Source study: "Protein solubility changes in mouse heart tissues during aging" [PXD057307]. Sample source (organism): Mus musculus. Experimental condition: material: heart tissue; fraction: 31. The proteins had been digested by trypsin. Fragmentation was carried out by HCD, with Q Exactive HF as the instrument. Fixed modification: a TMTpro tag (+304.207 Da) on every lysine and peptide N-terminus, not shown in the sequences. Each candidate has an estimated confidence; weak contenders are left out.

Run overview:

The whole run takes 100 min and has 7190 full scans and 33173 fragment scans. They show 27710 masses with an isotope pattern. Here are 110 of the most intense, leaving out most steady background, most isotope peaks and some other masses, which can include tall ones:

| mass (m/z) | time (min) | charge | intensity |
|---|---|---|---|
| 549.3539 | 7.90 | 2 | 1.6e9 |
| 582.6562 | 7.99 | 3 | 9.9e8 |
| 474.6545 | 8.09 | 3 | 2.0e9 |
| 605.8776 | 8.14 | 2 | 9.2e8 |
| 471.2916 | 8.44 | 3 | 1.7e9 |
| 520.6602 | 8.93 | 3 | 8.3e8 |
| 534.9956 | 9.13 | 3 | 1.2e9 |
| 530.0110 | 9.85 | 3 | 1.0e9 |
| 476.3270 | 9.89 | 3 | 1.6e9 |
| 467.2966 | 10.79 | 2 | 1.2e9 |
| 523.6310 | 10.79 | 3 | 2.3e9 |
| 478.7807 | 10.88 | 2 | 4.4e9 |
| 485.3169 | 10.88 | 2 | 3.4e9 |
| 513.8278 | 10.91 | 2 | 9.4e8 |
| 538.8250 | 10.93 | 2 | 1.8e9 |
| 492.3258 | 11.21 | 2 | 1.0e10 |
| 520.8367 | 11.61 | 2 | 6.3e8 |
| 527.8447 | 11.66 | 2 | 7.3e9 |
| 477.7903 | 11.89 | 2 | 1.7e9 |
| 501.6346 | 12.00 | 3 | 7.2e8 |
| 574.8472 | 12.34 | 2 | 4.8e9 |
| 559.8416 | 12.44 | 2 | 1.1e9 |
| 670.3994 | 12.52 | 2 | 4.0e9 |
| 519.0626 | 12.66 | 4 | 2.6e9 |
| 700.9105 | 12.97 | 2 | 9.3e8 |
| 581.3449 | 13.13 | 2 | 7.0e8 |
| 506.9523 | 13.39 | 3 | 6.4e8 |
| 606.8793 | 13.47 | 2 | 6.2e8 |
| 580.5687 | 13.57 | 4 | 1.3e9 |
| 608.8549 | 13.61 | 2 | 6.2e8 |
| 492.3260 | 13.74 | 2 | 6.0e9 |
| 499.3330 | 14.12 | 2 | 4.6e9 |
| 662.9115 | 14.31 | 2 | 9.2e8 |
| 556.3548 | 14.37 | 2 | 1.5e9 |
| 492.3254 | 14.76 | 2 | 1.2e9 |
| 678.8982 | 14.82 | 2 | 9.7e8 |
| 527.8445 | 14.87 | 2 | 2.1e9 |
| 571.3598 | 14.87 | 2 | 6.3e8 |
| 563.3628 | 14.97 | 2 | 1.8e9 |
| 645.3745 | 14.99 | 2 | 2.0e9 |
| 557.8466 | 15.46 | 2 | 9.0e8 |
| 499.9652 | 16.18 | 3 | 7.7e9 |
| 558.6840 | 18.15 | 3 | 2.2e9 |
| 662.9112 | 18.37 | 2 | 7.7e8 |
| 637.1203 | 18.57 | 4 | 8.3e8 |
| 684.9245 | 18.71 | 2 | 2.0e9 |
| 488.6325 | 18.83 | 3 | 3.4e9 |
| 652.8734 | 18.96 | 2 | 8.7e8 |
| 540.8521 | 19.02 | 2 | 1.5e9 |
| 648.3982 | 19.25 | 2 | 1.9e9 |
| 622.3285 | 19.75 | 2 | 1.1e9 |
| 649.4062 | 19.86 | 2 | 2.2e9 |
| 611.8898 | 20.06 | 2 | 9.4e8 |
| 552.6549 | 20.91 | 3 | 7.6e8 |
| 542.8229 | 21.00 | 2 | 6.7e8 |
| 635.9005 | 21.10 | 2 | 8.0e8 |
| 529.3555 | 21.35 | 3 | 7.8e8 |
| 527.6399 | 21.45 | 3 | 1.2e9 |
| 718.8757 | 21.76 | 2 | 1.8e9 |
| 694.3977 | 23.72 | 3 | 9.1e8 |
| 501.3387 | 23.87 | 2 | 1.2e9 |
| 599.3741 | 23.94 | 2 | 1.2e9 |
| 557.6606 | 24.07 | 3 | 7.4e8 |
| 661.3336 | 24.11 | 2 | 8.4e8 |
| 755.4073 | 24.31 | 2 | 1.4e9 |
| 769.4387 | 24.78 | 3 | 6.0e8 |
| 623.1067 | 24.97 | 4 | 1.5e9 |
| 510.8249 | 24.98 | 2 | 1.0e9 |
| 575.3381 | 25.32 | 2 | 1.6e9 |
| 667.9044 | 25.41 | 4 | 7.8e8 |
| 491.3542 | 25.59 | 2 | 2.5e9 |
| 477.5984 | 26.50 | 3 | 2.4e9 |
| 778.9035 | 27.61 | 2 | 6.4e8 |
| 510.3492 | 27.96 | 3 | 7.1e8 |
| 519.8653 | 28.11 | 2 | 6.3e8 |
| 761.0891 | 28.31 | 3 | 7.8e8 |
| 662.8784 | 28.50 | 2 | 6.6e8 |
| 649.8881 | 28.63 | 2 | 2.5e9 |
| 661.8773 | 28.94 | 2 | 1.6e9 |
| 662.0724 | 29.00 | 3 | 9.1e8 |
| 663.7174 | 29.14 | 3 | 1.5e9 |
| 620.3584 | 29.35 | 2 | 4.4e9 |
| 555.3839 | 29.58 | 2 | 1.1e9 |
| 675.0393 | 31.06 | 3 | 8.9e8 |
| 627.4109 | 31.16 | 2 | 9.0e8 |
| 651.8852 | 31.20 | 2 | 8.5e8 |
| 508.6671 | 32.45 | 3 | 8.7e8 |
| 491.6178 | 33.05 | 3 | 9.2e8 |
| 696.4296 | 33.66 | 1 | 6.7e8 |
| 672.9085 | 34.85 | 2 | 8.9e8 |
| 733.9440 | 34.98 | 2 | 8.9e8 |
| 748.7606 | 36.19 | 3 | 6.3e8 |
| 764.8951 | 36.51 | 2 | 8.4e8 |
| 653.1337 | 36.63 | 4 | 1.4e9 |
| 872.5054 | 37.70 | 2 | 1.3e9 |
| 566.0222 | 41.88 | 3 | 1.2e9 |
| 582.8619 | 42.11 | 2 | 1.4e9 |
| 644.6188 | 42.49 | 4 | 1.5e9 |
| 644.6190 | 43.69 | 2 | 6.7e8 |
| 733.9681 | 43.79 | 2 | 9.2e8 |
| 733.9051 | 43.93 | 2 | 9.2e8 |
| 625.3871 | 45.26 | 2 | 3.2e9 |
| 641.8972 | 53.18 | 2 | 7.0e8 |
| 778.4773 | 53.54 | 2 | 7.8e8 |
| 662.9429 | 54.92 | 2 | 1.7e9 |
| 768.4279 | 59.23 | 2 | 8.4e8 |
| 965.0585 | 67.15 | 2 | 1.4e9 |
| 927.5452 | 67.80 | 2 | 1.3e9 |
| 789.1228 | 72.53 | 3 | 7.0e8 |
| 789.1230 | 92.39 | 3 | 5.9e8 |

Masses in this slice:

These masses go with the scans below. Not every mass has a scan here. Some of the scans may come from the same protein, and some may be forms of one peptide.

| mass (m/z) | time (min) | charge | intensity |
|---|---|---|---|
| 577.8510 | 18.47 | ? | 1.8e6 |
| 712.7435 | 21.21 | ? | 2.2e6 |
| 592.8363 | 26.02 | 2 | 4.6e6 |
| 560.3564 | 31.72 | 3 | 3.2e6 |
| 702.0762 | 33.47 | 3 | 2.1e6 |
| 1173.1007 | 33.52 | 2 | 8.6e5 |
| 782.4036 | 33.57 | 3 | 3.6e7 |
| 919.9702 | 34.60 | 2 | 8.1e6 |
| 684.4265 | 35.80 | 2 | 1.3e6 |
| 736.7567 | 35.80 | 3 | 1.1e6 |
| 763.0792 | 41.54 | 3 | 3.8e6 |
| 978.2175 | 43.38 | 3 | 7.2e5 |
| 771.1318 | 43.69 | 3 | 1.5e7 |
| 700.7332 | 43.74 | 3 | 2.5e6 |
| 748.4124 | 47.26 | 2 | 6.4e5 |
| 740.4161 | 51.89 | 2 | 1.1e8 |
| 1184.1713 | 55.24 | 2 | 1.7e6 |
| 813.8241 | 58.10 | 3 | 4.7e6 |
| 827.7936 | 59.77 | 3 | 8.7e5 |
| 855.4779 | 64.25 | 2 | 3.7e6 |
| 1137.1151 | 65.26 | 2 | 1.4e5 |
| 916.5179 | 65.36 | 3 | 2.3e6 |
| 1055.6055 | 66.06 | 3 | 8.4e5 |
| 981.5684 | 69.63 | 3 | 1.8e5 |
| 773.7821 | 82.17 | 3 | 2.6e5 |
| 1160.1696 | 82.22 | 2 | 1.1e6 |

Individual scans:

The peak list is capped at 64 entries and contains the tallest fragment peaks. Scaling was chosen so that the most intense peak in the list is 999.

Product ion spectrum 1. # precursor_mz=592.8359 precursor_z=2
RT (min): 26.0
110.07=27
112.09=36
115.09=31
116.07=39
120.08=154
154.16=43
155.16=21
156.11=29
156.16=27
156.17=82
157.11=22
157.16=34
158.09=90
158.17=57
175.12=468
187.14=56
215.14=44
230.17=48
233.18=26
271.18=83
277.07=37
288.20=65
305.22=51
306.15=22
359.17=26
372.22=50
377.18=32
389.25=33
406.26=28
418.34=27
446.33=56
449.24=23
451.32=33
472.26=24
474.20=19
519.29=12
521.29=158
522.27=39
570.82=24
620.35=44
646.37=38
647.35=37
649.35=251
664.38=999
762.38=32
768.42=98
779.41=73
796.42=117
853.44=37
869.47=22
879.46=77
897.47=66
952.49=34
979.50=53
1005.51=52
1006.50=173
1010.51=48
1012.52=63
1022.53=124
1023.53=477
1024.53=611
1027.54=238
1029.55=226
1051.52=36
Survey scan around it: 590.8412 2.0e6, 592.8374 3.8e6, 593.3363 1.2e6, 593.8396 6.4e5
ID: TDAGFTLR
Conf.: 0.99
Interpreted peaks: imm. R-NH3 at 112.09; imm. F at 120.08; y1-H2O at 157.11; y1-NH3 at 158.09; y1 at 175.12; int TL-CO at 187.14; int TL at 215.14; y2-NH3 at 271.18; y2 at 288.20; intact tag at 305.22; int GFT at 306.15; y3-NH3 at 372.22; int AGFT at 377.18; y3 at 389.25; b1 at 406.26; y4-NH3 at 519.29; b2 at 521.29; y6-H2O at 646.37; y6-NH3 at 647.35; b4 at 649.35; y6 at 664.38; y7-NH3 at 762.38; a5 at 768.42; y7 at 779.41; b5 at 796.42; a6 at 869.47; b6-H2O at 879.46; b6 at 897.47

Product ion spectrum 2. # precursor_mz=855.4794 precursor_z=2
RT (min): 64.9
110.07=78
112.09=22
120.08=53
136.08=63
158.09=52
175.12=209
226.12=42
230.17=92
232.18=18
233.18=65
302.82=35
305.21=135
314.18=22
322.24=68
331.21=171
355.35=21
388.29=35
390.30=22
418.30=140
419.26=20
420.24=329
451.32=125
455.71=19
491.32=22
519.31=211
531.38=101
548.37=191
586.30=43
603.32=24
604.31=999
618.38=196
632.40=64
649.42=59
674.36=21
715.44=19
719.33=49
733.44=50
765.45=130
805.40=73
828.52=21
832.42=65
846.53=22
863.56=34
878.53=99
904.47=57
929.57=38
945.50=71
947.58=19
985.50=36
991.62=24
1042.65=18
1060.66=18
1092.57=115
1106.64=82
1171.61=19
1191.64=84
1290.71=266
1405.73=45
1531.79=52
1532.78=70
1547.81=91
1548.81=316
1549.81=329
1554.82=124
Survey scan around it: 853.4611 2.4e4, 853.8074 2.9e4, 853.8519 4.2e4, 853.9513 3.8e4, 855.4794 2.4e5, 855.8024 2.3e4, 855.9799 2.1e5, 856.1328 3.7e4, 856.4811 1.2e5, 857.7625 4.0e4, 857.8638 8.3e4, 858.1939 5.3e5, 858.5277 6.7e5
ID: DVVFLIDGSEGVR
Conf.: 0.99
Interpreted peaks: imm. R-NH3 at 112.09; imm. F at 120.08; y1-NH3 at 158.09; y1 at 175.12; intact tag at 305.21; y3-NH3 at 314.18; y3 at 331.21; b1 at 420.24; a2 at 491.32; b2 at 519.31; y6-H2O at 586.30; y6 at 604.31; b3 at 618.38; y7 at 719.33; b4 at 765.45; y8 at 832.42; b5 at 878.53; y9 at 945.50; b6 at 991.62; y10 at 1092.57; b7 at 1106.64; y11 at 1191.64; y12 at 1290.71

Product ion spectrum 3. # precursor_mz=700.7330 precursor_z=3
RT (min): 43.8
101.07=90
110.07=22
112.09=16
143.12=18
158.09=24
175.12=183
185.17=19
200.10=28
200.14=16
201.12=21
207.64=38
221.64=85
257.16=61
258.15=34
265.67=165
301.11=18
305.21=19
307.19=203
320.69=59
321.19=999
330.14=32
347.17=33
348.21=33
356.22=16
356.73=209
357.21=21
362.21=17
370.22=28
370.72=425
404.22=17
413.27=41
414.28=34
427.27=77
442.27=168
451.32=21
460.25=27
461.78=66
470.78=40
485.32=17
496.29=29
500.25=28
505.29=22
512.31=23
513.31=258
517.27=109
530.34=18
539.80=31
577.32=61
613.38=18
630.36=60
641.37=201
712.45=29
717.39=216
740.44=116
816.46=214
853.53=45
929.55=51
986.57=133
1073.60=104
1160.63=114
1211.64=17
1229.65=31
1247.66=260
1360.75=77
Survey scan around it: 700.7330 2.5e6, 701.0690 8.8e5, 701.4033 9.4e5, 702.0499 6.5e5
ID: HAQVISSSGIVSLGIGDR
Conf.: 0.99
Interpreted peaks: imm. Q at 101.07; imm. H at 110.07; imm. R-NH3 at 112.09; y1-NH3 at 158.09; y1 at 175.12; int AQ at 200.10; int IS at 201.12; b1++ at 221.64; b2++ at 257.16; int SGI at 258.15; intact tag at 305.21; b3++ at 321.19; y3-NH3 at 330.14; y3 at 347.17; int SGIV at 357.21; b4-NH3++ at 362.21; b4++ at 370.72; a1 at 414.28; b5++ at 427.27; b1 at 442.27; y4 at 460.25; b6-H2O++ at 461.78; b6++ at 470.78; a2 at 485.32; y5-NH3 at 500.25; b7-H2O++ at 505.29; b2 at 513.31; y5 at 517.27; b9-H2O++ at 577.32; a3 at 613.38; y6 at 630.36; b3 at 641.37; a4 at 712.45; y7 at 717.39; b4 at 740.44; y8 at 816.46; b5 at 853.53; y9 at 929.55; y10 at 986.57; y11 at 1073.60; y12 at 1160.63; y13-H2O at 1229.65; y13 at 1247.66; y14 at 1360.75

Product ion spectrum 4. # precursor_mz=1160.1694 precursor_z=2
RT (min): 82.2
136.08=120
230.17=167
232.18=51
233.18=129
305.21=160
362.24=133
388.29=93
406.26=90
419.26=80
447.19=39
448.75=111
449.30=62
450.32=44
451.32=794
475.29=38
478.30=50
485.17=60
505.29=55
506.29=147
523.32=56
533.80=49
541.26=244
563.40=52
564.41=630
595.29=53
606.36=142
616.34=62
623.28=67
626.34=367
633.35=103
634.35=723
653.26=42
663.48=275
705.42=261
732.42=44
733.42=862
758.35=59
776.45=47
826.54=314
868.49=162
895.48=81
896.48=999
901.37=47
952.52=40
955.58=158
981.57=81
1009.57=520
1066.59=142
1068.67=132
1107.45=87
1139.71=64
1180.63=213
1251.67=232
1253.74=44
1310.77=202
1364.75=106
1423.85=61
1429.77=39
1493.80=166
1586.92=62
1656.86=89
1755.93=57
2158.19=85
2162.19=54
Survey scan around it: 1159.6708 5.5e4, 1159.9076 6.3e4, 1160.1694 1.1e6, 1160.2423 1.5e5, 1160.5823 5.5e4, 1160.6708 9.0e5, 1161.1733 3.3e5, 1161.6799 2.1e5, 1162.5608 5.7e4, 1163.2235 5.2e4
ID: GGSQVYIGNALEYVLK
Conf.: 0.99
Interpreted peaks: imm. Y at 136.08; intact tag at 305.21; b1 at 362.24; b2 at 419.26; y1 at 451.32; a3 at 478.30; b3 at 506.29; y2 at 564.41; a4 at 606.36; b4-H2O at 616.34; b4 at 634.35; y3 at 663.48; a5 at 705.42; b5 at 733.42; y4 at 826.54; a6 at 868.49; b6 at 896.48; y5 at 955.58; a7 at 981.57; b7 at 1009.57; b8 at 1066.59; y6 at 1068.67; y7 at 1139.71; b9 at 1180.63; b10 at 1251.67; y8 at 1253.74; y9 at 1310.77; b11 at 1364.75; y10 at 1423.85; b12 at 1493.80; y11 at 1586.92; b13 at 1656.86; b14 at 1755.93

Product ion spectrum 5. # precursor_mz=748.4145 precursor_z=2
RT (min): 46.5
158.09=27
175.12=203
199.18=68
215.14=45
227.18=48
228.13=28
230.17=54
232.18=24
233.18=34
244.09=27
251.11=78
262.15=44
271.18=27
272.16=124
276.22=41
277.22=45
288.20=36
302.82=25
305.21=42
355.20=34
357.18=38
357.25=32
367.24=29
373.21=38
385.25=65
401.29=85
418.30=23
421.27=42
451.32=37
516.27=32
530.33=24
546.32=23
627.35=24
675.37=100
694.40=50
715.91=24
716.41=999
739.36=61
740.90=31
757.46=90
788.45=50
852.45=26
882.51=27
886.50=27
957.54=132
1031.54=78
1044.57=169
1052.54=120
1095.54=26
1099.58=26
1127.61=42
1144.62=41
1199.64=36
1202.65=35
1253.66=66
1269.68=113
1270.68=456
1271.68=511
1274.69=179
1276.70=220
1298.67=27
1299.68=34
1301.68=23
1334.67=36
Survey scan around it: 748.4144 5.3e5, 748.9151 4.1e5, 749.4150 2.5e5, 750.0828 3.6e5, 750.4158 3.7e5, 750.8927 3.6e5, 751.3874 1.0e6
ID: M[Oxidation]SAEINEIIR
Conf.: 0.99
Interpreted peaks: y1-NH3 at 158.09; y1 at 175.12; y2-NH3 at 271.18; y2 at 288.20; intact tag at 305.21; y3 at 401.29; y4 at 530.33; b3-CH4SO at 546.32; y5-NH3 at 627.35; b4-CH4SO at 675.37; precursor-CH4SO++ at 716.41; b4 at 739.36; y6 at 757.46; b5-CH4SO at 788.45; b5 at 852.45; y7 at 886.50; y8 at 957.54; b7-CH4SO at 1031.54; y9 at 1044.57; b7 at 1095.54; b8-CH4SO at 1144.62

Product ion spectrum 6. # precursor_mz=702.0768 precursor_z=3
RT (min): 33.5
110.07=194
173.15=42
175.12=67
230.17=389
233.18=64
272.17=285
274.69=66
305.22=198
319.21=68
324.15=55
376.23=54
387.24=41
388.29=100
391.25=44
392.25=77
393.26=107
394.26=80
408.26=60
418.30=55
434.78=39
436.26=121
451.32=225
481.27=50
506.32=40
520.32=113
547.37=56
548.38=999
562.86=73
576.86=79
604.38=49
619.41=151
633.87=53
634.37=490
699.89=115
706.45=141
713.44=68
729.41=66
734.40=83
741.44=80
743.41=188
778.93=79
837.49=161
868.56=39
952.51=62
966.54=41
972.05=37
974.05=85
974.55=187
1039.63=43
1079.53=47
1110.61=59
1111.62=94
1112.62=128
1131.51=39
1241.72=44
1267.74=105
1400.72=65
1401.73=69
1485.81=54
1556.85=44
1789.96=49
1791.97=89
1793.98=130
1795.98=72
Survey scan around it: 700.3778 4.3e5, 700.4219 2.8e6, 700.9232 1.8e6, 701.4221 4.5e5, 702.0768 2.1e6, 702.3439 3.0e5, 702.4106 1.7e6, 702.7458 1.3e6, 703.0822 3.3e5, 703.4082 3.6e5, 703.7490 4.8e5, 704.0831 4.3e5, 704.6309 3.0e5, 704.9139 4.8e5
ID: MKGNLDMSAPK
Conf.: 0.99
Interpreted peaks: y2++ at 274.69; intact tag at 305.22; a1 at 408.26; b2++ at 434.78; b1 at 436.26; y1 at 451.32; b4++ at 520.32; y2 at 548.38; b5++ at 576.86; int KGN at 604.38; y3 at 619.41; b6++ at 634.37; b7++ at 699.89; y4 at 706.45; b8-H2O++ at 734.40; b8++ at 743.41; b9++ at 778.93; y5 at 837.49; b2 at 868.56; y6 at 952.51; b4 at 1039.63; b6 at 1267.74; b8 at 1485.81; b9 at 1556.85

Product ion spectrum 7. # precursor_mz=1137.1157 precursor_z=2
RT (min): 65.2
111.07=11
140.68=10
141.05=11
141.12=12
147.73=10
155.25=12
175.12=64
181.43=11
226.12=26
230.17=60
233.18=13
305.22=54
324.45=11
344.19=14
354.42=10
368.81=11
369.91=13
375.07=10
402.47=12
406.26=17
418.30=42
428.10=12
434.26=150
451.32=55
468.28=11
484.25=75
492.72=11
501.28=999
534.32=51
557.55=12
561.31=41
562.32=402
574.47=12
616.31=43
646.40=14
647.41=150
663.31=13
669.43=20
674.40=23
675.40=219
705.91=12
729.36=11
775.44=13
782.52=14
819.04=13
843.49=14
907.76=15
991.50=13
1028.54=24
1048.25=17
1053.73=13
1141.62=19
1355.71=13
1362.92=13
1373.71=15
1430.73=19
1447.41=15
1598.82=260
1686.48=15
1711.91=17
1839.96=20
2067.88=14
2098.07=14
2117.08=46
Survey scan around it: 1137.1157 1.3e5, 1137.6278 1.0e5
ID: EQIPAGTMLLAVEDPQTR
Conf.: 0.99
Interpreted peaks: y1 at 175.12; int PQ at 226.12; intact tag at 305.22; a1 at 406.26; b1 at 434.26; y4-NH3 at 484.25; y4 at 501.28; a2 at 534.32; b2 at 562.32; y5 at 616.31; a3 at 647.41; b3 at 675.40; b5 at 843.49; y9 at 1028.54; y10 at 1141.62; y12-H2O at 1355.71; y12 at 1373.71; y13 at 1430.73; y15 at 1598.82; y16 at 1711.91; y17 at 1839.96

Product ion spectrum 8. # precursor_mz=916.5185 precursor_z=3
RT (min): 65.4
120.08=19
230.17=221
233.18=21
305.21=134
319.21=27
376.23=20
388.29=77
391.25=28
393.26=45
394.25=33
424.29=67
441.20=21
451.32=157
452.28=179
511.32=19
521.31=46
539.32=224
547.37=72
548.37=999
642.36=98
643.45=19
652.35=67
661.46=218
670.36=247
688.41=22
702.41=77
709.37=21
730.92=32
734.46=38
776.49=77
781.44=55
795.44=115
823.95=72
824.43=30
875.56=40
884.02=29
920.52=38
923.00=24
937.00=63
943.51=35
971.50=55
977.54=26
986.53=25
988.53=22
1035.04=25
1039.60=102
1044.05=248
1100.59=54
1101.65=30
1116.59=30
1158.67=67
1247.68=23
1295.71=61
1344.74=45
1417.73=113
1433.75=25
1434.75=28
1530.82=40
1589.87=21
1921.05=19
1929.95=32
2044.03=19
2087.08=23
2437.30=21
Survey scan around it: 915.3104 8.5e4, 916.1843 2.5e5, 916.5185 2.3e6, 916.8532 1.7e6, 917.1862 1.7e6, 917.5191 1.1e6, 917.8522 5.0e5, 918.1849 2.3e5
ID: FSMPGFKGEGPEVDIPK
Conf.: 0.99
Interpreted peaks: imm. F at 120.08; intact tag at 305.21; a1 at 424.29; int PEVD at 441.20; y1 at 451.32; b1 at 452.28; a2 at 511.32; b2-H2O at 521.31; b2 at 539.32; y2 at 548.37; a3 at 642.36; y3-H2O at 643.45; b3-H2O at 652.35; y3 at 661.46; b3 at 670.36; b7++ at 702.41; b8++ at 730.92; int PGFK at 734.46; y4 at 776.49; b9++ at 795.44; b10++ at 823.95; b5 at 824.43; y5 at 875.56; int PGFKGE at 920.52; b12++ at 937.00; a6 at 943.51; b6 at 971.50; b13++ at 986.53; b14-H2O++ at 1035.04; y14++ at 1039.60; b14++ at 1044.05; b15++ at 1100.59; y7 at 1101.65; y8 at 1158.67; y10 at 1344.74; b9 at 1589.87; b14 at 2087.08

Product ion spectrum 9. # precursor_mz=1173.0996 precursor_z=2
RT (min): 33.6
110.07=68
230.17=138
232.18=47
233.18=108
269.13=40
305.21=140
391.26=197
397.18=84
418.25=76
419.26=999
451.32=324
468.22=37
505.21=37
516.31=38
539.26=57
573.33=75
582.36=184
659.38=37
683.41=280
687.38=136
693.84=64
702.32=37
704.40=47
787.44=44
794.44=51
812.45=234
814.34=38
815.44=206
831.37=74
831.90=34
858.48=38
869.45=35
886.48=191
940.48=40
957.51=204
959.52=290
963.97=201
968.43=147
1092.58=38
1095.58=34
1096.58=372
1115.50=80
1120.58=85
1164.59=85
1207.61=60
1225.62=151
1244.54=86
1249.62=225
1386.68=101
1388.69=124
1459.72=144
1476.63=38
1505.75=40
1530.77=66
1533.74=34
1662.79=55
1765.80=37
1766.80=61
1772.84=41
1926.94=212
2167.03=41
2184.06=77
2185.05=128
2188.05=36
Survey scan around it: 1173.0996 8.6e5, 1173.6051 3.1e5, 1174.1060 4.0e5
ID: NPGNQAAYEHFETMK
Conf.: 0.99
Interpreted peaks: imm. H at 110.07; int PGN at 269.13; intact tag at 305.21; a1 at 391.26; int PGNQ at 397.18; b1 at 419.26; y1 at 451.32; int PGNQA at 468.22; b2 at 516.31; int PGNQAA at 539.26; b3 at 573.33; y2 at 582.36; a4 at 659.38; y3 at 683.41; b4 at 687.38; b10++ at 693.84; a5 at 787.44; y4-H2O at 794.44; y4 at 812.45; b5 at 815.44; b12++ at 831.90; a6 at 858.48; b6-NH3 at 869.45; b6 at 886.48; b7-NH3 at 940.48; b7 at 957.51; y5 at 959.52; y14++ at 963.97; a8 at 1092.58; y6 at 1096.58; b8 at 1120.58; precursor-NH3++ at 1164.59; y7-H2O at 1207.61; y7 at 1225.62; b9 at 1249.62; b10 at 1386.68; y8 at 1388.69; y9 at 1459.72; a11 at 1505.75; y10 at 1530.77; b11 at 1533.74; b12 at 1662.79; y14 at 1926.94

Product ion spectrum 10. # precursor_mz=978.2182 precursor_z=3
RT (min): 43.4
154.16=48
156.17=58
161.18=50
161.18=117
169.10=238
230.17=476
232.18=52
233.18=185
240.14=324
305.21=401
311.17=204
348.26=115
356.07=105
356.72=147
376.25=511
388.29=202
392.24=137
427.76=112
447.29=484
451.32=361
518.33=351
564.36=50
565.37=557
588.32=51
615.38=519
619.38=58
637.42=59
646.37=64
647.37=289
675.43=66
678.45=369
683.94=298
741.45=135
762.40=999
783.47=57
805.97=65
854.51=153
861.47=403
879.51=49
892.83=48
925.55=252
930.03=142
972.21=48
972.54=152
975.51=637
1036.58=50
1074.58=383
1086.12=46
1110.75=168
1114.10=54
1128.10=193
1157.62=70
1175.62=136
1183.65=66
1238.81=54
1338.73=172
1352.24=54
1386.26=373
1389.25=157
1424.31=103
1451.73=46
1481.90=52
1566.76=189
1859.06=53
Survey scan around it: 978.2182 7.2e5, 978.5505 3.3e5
ID: AAAEDVNVTFEDQQKINK
Conf.: 0.99
Interpreted peaks: intact tag at 305.21; a1 at 348.26; b1 at 376.25; b2 at 447.29; y1 at 451.32; b3 at 518.33; y2 at 565.37; a4 at 619.38; b4 at 647.37; y6-NH3++ at 675.43; y3 at 678.45; y6++ at 683.94; y7++ at 741.45; b5 at 762.40; y8++ at 805.97; b6 at 861.47; y9++ at 879.51; y10++ at 930.03; precursor-H2O+++ at 972.21; precursor-NH3+++ at 972.54; b7 at 975.51; y12++ at 1036.58; b8 at 1074.58; y13++ at 1086.12; y4 at 1110.75; b15++ at 1128.10; b9-H2O at 1157.62; b9 at 1175.62; y5 at 1238.81; b11 at 1451.73; y7 at 1481.90; b12 at 1566.76; y10 at 1859.06

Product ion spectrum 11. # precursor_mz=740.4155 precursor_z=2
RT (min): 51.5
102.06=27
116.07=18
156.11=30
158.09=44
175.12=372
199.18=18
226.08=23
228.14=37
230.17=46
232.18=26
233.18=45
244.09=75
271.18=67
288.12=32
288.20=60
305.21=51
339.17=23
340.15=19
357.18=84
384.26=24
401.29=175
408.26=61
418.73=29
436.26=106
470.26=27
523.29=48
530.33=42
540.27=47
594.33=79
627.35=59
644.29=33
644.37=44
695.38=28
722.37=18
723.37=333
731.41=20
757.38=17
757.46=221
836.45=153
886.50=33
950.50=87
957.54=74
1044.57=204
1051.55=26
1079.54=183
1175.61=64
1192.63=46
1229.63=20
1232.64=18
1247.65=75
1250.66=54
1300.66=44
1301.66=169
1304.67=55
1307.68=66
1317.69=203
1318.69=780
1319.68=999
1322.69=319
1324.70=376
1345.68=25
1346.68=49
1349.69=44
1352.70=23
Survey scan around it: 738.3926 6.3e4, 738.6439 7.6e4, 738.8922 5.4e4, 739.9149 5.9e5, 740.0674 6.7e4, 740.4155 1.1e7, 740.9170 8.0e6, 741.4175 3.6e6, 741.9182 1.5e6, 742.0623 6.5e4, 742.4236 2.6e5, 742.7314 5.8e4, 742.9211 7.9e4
Compared with scan 5, the neutral mass is about 16.00 Da lighter. The peaks in common include scan 5's y1, y2, y3, y4, y6, y7, y8 and y9. Shifted by that mass: that scan's b4 to 723.37, b5 to 836.45, b7 to 1079.54.
ID: MSAEINEIIR
Conf.: 0.99
Interpreted peaks: imm. E at 102.06; y1-NH3 at 158.09; y1 at 175.12; y2-NH3 at 271.18; int SAE at 288.12; y2 at 288.20; intact tag at 305.21; int EIN-H2O at 339.17; int EIN at 357.18; y3-NH3 at 384.26; y3 at 401.29; a1 at 408.26; b1 at 436.26; int INEI at 470.26; b2 at 523.29; y4 at 530.33; b3 at 594.33; y5-NH3 at 627.35; y5 at 644.37; a4 at 695.38; b4 at 723.37; precursor-H2O++ at 731.41; y6 at 757.46; b5 at 836.45; y7 at 886.50; b6 at 950.50; y8 at 957.54; y9 at 1044.57; a7 at 1051.55; b7 at 1079.54; b8 at 1192.63

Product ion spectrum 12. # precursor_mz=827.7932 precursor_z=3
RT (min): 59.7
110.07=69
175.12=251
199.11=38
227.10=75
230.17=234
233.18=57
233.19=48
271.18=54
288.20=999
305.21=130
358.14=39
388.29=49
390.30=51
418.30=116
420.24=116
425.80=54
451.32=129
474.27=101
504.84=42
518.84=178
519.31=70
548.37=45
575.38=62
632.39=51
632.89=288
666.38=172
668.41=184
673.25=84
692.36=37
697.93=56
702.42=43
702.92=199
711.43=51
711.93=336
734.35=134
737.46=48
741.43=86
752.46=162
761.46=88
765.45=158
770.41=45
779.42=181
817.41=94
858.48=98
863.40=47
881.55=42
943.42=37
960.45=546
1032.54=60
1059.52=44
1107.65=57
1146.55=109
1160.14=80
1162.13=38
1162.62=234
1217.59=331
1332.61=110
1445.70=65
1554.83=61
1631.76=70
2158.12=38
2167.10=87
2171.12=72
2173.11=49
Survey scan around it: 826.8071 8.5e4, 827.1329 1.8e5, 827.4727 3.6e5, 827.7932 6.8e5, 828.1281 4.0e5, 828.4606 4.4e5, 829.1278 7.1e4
ID: LKGEIDASVPEMEADLR
Conf.: 0.99
Interpreted peaks: y1 at 175.12; int PE-CO at 199.11; int PE at 227.10; y2-NH3 at 271.18; y2 at 288.20; intact tag at 305.21; int PEM at 358.14; a1 at 390.30; b1 at 418.30; b2++ at 425.80; y4 at 474.27; b4++ at 518.84; b5++ at 575.38; b6++ at 632.89; b7++ at 668.41; int PEMEAD at 673.25; b8-H2O++ at 702.92; b8++ at 711.93; y6 at 734.35; b9-H2O++ at 752.46; b9++ at 761.46; y7 at 863.40; y8-NH3 at 943.42; y8 at 960.45; y16++ at 1032.54; y9 at 1059.52; y10 at 1146.55; y11 at 1217.59; y12 at 1332.61; y13 at 1445.70; y15 at 1631.76

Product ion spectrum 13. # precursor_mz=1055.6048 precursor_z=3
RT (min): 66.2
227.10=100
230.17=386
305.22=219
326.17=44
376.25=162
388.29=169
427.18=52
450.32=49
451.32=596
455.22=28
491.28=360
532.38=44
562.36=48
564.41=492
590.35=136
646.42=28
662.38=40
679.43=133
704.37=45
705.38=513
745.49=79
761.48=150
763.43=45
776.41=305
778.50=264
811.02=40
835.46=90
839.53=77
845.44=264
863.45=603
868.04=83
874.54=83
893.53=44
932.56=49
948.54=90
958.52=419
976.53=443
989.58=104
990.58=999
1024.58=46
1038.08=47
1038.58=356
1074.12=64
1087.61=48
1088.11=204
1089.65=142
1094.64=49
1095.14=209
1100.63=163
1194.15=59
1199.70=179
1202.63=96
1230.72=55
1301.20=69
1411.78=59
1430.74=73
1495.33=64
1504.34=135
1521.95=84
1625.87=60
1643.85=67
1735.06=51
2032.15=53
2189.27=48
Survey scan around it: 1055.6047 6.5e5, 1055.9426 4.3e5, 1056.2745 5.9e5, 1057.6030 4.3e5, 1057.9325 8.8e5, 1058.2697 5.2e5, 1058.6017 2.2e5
ID: ADVDASLPEVEGGVKVPDVDIK
Conf.: 0.99
Interpreted peaks: int PE at 227.10; intact tag at 305.22; int PEV at 326.17; b1 at 376.25; int PDVD at 427.18; y1 at 451.32; int PEVE at 455.22; b2 at 491.28; int VK at 532.38; a3 at 562.36; y2 at 564.41; b3 at 590.35; int GGVK at 646.42; y3 at 679.43; b4 at 705.38; y8++ at 761.48; b5 at 776.41; y4 at 778.50; y9++ at 811.02; a6 at 835.46; y10++ at 839.53; b6-H2O at 845.44; b6 at 863.45; y11++ at 868.04; y5 at 893.53; y12++ at 932.56; a7 at 948.54; b7-H2O at 958.52; b7 at 976.53; y6 at 990.58; b15++ at 1038.58; b16++ at 1088.11; y7 at 1089.65; y15++ at 1095.14; b18++ at 1194.15; b9 at 1202.63; y18++ at 1230.72; b20++ at 1301.20; b11 at 1430.74; y8 at 1521.95; b14 at 1643.85; y11 at 1735.06; y15 at 2189.27

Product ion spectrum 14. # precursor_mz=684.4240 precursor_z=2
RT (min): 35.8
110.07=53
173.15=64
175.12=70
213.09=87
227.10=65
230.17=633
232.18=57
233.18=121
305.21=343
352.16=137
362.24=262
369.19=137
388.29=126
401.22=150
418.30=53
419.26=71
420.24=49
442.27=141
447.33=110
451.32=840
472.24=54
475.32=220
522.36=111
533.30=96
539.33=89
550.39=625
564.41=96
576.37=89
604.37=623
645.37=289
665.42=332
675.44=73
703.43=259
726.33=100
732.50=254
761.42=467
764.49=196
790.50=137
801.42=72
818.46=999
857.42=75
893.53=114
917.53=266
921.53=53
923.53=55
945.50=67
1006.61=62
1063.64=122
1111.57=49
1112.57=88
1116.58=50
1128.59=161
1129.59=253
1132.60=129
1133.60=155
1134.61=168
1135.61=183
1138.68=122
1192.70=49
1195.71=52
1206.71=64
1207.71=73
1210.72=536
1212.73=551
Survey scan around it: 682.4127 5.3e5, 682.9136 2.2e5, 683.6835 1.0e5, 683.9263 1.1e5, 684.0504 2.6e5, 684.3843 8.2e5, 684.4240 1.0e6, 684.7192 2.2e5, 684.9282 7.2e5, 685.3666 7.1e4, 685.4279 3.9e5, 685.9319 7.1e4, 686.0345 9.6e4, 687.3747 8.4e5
ID: GLEVDVK
Conf.: 0.99
Interpreted peaks: intact tag at 305.21; b1 at 362.24; a2 at 447.33; y1 at 451.32; b2 at 475.32; y2 at 550.39; a3 at 576.37; b3 at 604.37; y3 at 665.42; a4 at 675.44; b4 at 703.43; y4 at 764.49; b5 at 818.46; y5 at 893.53; b6 at 917.53; y6 at 1006.61

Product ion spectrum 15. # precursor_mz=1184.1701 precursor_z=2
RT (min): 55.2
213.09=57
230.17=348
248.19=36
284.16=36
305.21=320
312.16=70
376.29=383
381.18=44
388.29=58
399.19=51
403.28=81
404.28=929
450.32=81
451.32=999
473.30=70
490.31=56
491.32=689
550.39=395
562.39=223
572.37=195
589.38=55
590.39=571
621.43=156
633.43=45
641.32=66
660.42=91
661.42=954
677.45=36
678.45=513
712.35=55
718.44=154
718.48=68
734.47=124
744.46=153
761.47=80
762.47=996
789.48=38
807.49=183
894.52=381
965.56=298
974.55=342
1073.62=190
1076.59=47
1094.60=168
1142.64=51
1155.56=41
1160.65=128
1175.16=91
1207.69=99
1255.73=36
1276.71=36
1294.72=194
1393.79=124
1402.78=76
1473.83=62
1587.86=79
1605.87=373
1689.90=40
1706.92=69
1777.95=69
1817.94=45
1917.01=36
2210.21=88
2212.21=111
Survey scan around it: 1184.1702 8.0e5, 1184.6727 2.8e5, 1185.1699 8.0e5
ID: VSVATPDVSLEASEGAVK
Conf.: 0.99
Interpreted peaks: int PD at 213.09; intact tag at 305.21; int PDV at 312.16; a1 at 376.29; int PDVS at 399.19; b1 at 404.28; y1 at 451.32; b2-H2O at 473.30; b2 at 491.32; y2 at 550.39; a3 at 562.39; b3-H2O at 572.37; b3 at 590.39; y3 at 621.43; a4 at 633.43; int PDVSLE at 641.32; b4 at 661.42; y4 at 678.45; a5 at 734.47; b5-H2O at 744.46; b5 at 762.47; y5-H2O at 789.48; y5 at 807.49; y6 at 894.52; y7 at 965.56; b7 at 974.55; b8 at 1073.62; y8-H2O at 1076.59; y8 at 1094.60; b9-H2O at 1142.64; b9 at 1160.65; precursor-H2O++ at 1175.16; y9 at 1207.69; b10-H2O at 1255.73; y10-H2O at 1276.71; y10 at 1294.72; y11 at 1393.79; b11 at 1402.78; b12 at 1473.83; y13-H2O at 1587.86; y13 at 1605.87; b14 at 1689.90; y14 at 1706.92; y15 at 1777.95; b16 at 1817.94; b17 at 1917.01

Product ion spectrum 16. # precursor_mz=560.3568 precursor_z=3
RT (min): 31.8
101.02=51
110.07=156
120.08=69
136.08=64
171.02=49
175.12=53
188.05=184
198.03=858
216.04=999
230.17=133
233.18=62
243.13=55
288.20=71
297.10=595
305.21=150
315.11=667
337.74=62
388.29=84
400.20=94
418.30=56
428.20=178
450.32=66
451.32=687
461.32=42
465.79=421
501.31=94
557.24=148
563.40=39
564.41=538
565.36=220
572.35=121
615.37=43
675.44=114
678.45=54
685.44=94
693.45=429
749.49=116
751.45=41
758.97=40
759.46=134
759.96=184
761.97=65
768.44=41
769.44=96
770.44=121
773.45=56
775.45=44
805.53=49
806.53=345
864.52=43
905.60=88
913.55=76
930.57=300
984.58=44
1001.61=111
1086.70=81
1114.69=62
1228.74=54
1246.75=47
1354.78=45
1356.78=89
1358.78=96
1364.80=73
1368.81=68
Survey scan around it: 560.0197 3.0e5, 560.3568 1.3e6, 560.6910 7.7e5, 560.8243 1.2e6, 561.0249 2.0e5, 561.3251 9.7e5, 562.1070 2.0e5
ID: RQIIDAINK
Conf.: 0.99
Interpreted peaks: intact tag at 305.21; y1 at 451.32; b1 at 461.32; b5++ at 465.79; b6++ at 501.31; y2 at 565.36; b2-NH3 at 572.35; y3 at 678.45; b3-NH3 at 685.44; y4 at 749.49; y5 at 864.52; b5-NH3 at 913.55; b5 at 930.57; b6-NH3 at 984.58; b6 at 1001.61; a7 at 1086.70; b7 at 1114.69; b8 at 1228.74

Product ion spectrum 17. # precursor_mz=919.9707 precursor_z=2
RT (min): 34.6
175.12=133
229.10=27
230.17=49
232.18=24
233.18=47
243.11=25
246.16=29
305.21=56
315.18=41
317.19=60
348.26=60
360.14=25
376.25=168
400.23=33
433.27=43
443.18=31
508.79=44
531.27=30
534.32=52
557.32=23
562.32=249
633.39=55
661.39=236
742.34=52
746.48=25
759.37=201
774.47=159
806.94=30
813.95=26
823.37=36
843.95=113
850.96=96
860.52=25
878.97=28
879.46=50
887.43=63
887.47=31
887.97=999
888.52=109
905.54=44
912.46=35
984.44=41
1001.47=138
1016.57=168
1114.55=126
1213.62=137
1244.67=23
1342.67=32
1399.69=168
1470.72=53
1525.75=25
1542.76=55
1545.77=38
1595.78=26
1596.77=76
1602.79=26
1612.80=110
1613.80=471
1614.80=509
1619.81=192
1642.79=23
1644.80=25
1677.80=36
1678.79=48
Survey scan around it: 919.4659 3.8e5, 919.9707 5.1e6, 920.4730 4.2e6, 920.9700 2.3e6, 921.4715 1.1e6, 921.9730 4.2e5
ID: AGEVINQPMMM[Oxidation]AAR
Conf.: 0.50
Other possibilities: AGEVINQPMM[Oxidation]MAAR 0.40; AGEVINQPM[Oxidation]MMAAR 0.05
The site of the modification is ambiguous.
Interpreted peaks (best match): y1 at 175.12; y2 at 246.16; intact tag at 305.21; y3 at 317.19; a1 at 348.26; int PMM at 360.14; b1 at 376.25; y4-CH4SO at 400.23; b2 at 433.27; y5-CH4SO at 531.27; a3 at 534.32; b3 at 562.32; a4 at 633.39; b4 at 661.39; a5 at 746.48; y7-CH4SO at 759.37; b5 at 774.47; y7 at 823.37; a6 at 860.52; y8-CH4SO at 887.43; precursor-CH4SO++ at 887.97; b6 at 888.52; y9-CH4SO at 1001.47; b7 at 1016.57; y10-CH4SO at 1114.55; y11-CH4SO at 1213.62; b9 at 1244.67; y12-CH4SO at 1342.67; y13-CH4SO at 1399.69

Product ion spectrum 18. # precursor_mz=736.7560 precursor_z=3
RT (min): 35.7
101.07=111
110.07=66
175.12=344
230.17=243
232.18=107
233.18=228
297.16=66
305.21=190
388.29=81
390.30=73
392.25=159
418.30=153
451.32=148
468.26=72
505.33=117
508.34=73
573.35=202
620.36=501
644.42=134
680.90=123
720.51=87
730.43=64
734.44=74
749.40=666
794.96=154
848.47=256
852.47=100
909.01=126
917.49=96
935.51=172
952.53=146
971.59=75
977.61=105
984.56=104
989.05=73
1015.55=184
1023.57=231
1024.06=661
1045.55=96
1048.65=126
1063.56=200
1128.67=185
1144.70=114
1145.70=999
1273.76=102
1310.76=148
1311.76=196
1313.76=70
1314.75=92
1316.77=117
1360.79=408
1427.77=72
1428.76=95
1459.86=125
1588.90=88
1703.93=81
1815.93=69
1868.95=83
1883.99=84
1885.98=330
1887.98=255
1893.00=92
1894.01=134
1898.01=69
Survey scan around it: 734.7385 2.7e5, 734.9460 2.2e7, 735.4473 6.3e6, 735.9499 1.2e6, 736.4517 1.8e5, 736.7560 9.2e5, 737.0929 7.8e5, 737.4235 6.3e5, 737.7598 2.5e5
ID: SLDEVSQPAQELKR
Conf.: 0.99
Interpreted peaks: imm. Q at 101.07; y1 at 175.12; int QPA at 297.16; intact tag at 305.21; b1 at 392.25; b2 at 505.33; y7++ at 573.35; b3 at 620.36; y9++ at 680.90; y3 at 720.51; y10++ at 730.43; b4 at 749.40; y11++ at 794.96; b5 at 848.47; y12++ at 852.47; y13++ at 909.01; b6-H2O at 917.49; b6 at 935.51; int PAQELK at 971.59; y5 at 977.61; b7-H2O at 1045.55; y6 at 1048.65; b7 at 1063.56; y7-NH3 at 1128.67; y7 at 1145.70; y8 at 1273.76; y9 at 1360.79; y10 at 1459.86; y11 at 1588.90; y12 at 1703.93

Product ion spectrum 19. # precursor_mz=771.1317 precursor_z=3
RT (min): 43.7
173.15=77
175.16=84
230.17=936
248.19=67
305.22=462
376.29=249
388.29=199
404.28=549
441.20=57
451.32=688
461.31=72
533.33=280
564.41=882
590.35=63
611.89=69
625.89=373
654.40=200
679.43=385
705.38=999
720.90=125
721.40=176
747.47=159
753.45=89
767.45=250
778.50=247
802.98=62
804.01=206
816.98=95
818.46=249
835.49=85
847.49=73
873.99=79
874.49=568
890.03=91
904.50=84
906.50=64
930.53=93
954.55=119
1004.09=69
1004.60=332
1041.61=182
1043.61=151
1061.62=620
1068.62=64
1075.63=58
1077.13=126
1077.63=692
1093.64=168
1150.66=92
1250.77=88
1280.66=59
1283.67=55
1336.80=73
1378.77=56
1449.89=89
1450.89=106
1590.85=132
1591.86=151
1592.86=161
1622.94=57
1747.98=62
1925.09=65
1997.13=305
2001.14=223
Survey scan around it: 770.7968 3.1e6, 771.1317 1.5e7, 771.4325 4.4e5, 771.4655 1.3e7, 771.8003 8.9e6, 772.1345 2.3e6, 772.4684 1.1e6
ID: VEGDIKGPEVDIK
Conf.: 0.50
Other possibilities: VEGDLKGPEVDIK 0.50
I/L variants: identical fragment masses.
Interpreted peaks (best match): intact tag at 305.22; a1 at 376.29; b1 at 404.28; int PEVD at 441.20; y1 at 451.32; b2 at 533.33; y2 at 564.41; b3 at 590.35; b6++ at 625.89; b7++ at 654.40; y3 at 679.43; b4 at 705.38; y8++ at 747.47; b9++ at 767.45; y4 at 778.50; y9++ at 804.01; b10++ at 816.98; b5 at 818.46; b11++ at 874.49; y11++ at 890.03; y12++ at 954.55; y6 at 1004.60; y7-H2O at 1043.61; y7 at 1061.62; b6 at 1250.77; b11 at 1747.98

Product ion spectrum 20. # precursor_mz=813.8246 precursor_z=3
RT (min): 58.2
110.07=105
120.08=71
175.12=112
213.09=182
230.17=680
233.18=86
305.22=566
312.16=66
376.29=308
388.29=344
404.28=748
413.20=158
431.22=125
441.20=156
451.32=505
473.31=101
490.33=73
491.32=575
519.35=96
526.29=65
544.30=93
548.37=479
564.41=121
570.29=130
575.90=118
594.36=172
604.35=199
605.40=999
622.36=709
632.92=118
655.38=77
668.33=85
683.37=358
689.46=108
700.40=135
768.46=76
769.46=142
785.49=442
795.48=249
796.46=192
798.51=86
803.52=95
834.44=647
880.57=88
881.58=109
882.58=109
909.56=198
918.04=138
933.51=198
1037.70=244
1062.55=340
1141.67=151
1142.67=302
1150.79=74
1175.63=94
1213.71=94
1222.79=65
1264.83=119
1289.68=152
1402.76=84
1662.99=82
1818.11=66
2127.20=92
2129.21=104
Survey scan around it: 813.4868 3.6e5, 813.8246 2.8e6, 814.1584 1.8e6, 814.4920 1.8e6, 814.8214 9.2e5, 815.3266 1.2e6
ID: VSMPDVELNLKGPK
Conf.: 0.99
Interpreted peaks: int PD at 213.09; intact tag at 305.22; int PDV at 312.16; a1 at 376.29; b1 at 404.28; int PDVE at 441.20; y1 at 451.32; b2-H2O at 473.31; int KG at 490.33; b2 at 491.32; y4++ at 519.35; y2 at 548.37; y5++ at 575.90; a3 at 594.36; b3-H2O at 604.35; y3 at 605.40; b3 at 622.36; y6++ at 632.92; int PDVELN at 668.33; y7++ at 689.46; y9++ at 803.52; b5 at 834.44; y11++ at 909.56; b11++ at 918.04; b6 at 933.51; y4 at 1037.70; b7 at 1062.55; y5 at 1150.79; b8 at 1175.63; y6 at 1264.83; b9 at 1289.68; b10 at 1402.76; y11 at 1818.11

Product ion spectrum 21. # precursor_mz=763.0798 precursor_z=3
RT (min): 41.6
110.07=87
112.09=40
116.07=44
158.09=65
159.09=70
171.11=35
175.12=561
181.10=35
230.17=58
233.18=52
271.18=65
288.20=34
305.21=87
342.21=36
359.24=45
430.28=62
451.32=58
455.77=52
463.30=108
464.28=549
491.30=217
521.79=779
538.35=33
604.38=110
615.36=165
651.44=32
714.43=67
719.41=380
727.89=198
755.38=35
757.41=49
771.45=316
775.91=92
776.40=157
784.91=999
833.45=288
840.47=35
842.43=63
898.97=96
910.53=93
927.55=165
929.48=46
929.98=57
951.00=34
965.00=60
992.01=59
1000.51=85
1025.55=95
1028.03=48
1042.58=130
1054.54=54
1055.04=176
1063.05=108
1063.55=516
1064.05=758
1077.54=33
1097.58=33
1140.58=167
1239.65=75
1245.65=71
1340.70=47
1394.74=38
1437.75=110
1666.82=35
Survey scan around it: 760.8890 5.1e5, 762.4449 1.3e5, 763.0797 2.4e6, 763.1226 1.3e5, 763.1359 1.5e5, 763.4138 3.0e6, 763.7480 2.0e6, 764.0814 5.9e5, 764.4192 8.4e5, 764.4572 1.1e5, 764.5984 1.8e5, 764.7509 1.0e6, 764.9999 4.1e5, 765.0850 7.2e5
ID: WIDNPTVDDRGVGQAAIR
Conf.: 0.99
Interpreted peaks: imm. R-NH3 at 112.09; y1-NH3 at 158.09; imm. W at 159.09; y1 at 175.12; y2-NH3 at 271.18; y2 at 288.20; intact tag at 305.21; y3-NH3 at 342.21; y3 at 359.24; y4 at 430.28; y9-NH3++ at 455.77; a1 at 463.30; y9++ at 464.28; b1 at 491.30; y10++ at 521.79; b2 at 604.38; y6 at 615.36; y7 at 714.43; b3 at 719.41; y14++ at 727.89; precursor-NH3+++ at 757.41; y8 at 771.45; y15-H2O++ at 775.91; y15-NH3++ at 776.40; y15++ at 784.91; b4 at 833.45; y16++ at 842.43; y17++ at 898.97; y9-NH3 at 910.53; y9 at 927.55; b14++ at 929.48; b14++ isotope at 929.98; b15++ at 965.00; b16-NH3++ at 992.01; b16++ at 1000.51; y10-NH3 at 1025.55; y10 at 1042.58; y11-NH3 at 1140.58; y12-NH3 at 1239.65; b8 at 1245.65; y13-NH3 at 1340.70; y14-NH3 at 1437.75; y16-NH3 at 1666.82

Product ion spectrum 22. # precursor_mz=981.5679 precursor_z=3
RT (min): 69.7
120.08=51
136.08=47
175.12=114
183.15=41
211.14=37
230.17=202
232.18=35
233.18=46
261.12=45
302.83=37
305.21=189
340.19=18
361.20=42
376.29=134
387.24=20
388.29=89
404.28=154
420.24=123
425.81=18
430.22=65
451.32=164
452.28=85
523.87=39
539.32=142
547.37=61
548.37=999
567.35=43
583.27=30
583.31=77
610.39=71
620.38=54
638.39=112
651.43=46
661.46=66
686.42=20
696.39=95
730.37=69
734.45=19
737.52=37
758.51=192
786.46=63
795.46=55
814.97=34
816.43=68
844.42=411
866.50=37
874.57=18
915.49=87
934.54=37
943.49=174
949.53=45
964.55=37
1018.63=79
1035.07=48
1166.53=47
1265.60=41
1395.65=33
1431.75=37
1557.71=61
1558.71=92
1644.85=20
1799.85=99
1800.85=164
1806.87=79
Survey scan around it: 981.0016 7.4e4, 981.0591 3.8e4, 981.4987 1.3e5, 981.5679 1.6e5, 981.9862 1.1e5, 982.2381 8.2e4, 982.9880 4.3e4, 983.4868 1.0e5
ID: FSVPGFKAEGPEVDVNLPK
Conf.: 0.98
Interpreted peaks: imm. F at 120.08; intact tag at 305.21; y1 at 451.32; b1 at 452.28; b2 at 539.32; y2 at 548.37; a3 at 610.39; b3-H2O at 620.38; b3 at 638.39; y3 at 661.46; b7++ at 686.42; int PGFK at 734.45; b9++ at 786.46; b10++ at 814.97; y5 at 874.57; int PGFKAE at 934.54; b14++ at 1035.07
Looks chimeric with: VYEVATFYTMYNR (2+, m/z 981.00): y1 at 175.12; b2 at 567.35; y4 at 583.27; b3 at 696.39; b4 at 795.46; b5 at 866.50; y9 at 1166.53; y10 at 1265.60; y12 at 1557.71

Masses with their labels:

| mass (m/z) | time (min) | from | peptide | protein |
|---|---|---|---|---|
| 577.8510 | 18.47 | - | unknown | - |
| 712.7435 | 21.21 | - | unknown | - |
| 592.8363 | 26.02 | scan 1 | TDAGFTLR | Vcl |
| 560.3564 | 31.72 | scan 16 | RQIIDAINK | Col6a3 |
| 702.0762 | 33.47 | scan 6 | MKGNLDMSAPK | Ahnak |
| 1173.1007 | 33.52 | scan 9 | NPGNQAAYEHFETMK | Vcl |
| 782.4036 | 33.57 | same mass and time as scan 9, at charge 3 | NPGNQAAYEHFETMK | Vcl |
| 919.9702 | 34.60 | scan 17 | AGEVINQPMMM[Oxidation]AAR (site uncertain) | Vcl |
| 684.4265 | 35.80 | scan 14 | GLEVDVK | Ahnak |
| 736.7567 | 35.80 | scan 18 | SLDEVSQPAQELKR | Col6a3 |
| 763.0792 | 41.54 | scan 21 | WIDNPTVDDRGVGQAAIR | Vcl |
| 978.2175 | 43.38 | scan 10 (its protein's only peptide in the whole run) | AAAEDVNVTFEDQQKINK | Pfdn4 (rests on one peptide) |
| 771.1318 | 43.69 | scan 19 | VEGDIKGPEVDIK (I or L uncertain) | Ahnak |
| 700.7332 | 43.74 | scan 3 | HAQVISSSGIVSLGIGDR | Col6a3 |
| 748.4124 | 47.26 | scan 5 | M[Oxidation]SAEINEIIR | Vcl |
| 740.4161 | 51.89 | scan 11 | MSAEINEIIR | Vcl |
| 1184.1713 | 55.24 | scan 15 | VSVATPDVSLEASEGAVK | Ahnak |
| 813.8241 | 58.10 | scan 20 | VSMPDVELNLKGPK | Ahnak |
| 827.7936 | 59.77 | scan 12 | LKGEIDASVPEMEADLR | Ahnak |
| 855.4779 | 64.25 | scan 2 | DVVFLIDGSEGVR | Col6a3 |
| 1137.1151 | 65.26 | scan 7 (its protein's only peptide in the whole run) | EQIPAGTMLLAVEDPQTR | Fcsk (rests on one peptide) |
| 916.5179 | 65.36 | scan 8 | FSMPGFKGEGPEVDIPK | Ahnak |
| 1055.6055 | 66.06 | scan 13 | ADVDASLPEVEGGVKVPDVDIK | Ahnak |
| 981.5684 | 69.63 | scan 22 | FSVPGFKAEGPEVDVNLPK | Ahnak |
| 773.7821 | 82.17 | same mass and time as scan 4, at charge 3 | GGSQVYIGNALEYVLK | Col6a3 |
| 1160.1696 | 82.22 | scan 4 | GGSQVYIGNALEYVLK | Col6a3 |

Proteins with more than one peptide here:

- Scans 1, 5, 9, 11, 17 and 21: 5 peptides of Vinculin (Vcl, Q64727). These scans cover residues 237-246, 503-520, 685-699, 890-903 and 1050-1057 of its 1066 residues.
- Scans 2, 3, 4, 16 and 18: 5 peptides of Collagen alpha-3(VI) chain (Col6a3, E9PWQ3). These scans cover residues 560-573, 1026-1038, 1303-1318, 1556-1573 and 1697-1705 of its 3284 residues.
- Scans 6, 8, 12, 13, 14, 15, 19, 20 and 22: 9 peptides of AHNAK nucleoprotein (Ahnak, E9Q616). These scans cover residues 606-612, 756-774, 1080-1090, 1462-1483, 1513-1529, 1907-1923, 2462-2474, 3143-3156 and 5165-5182 of its 5656 residues.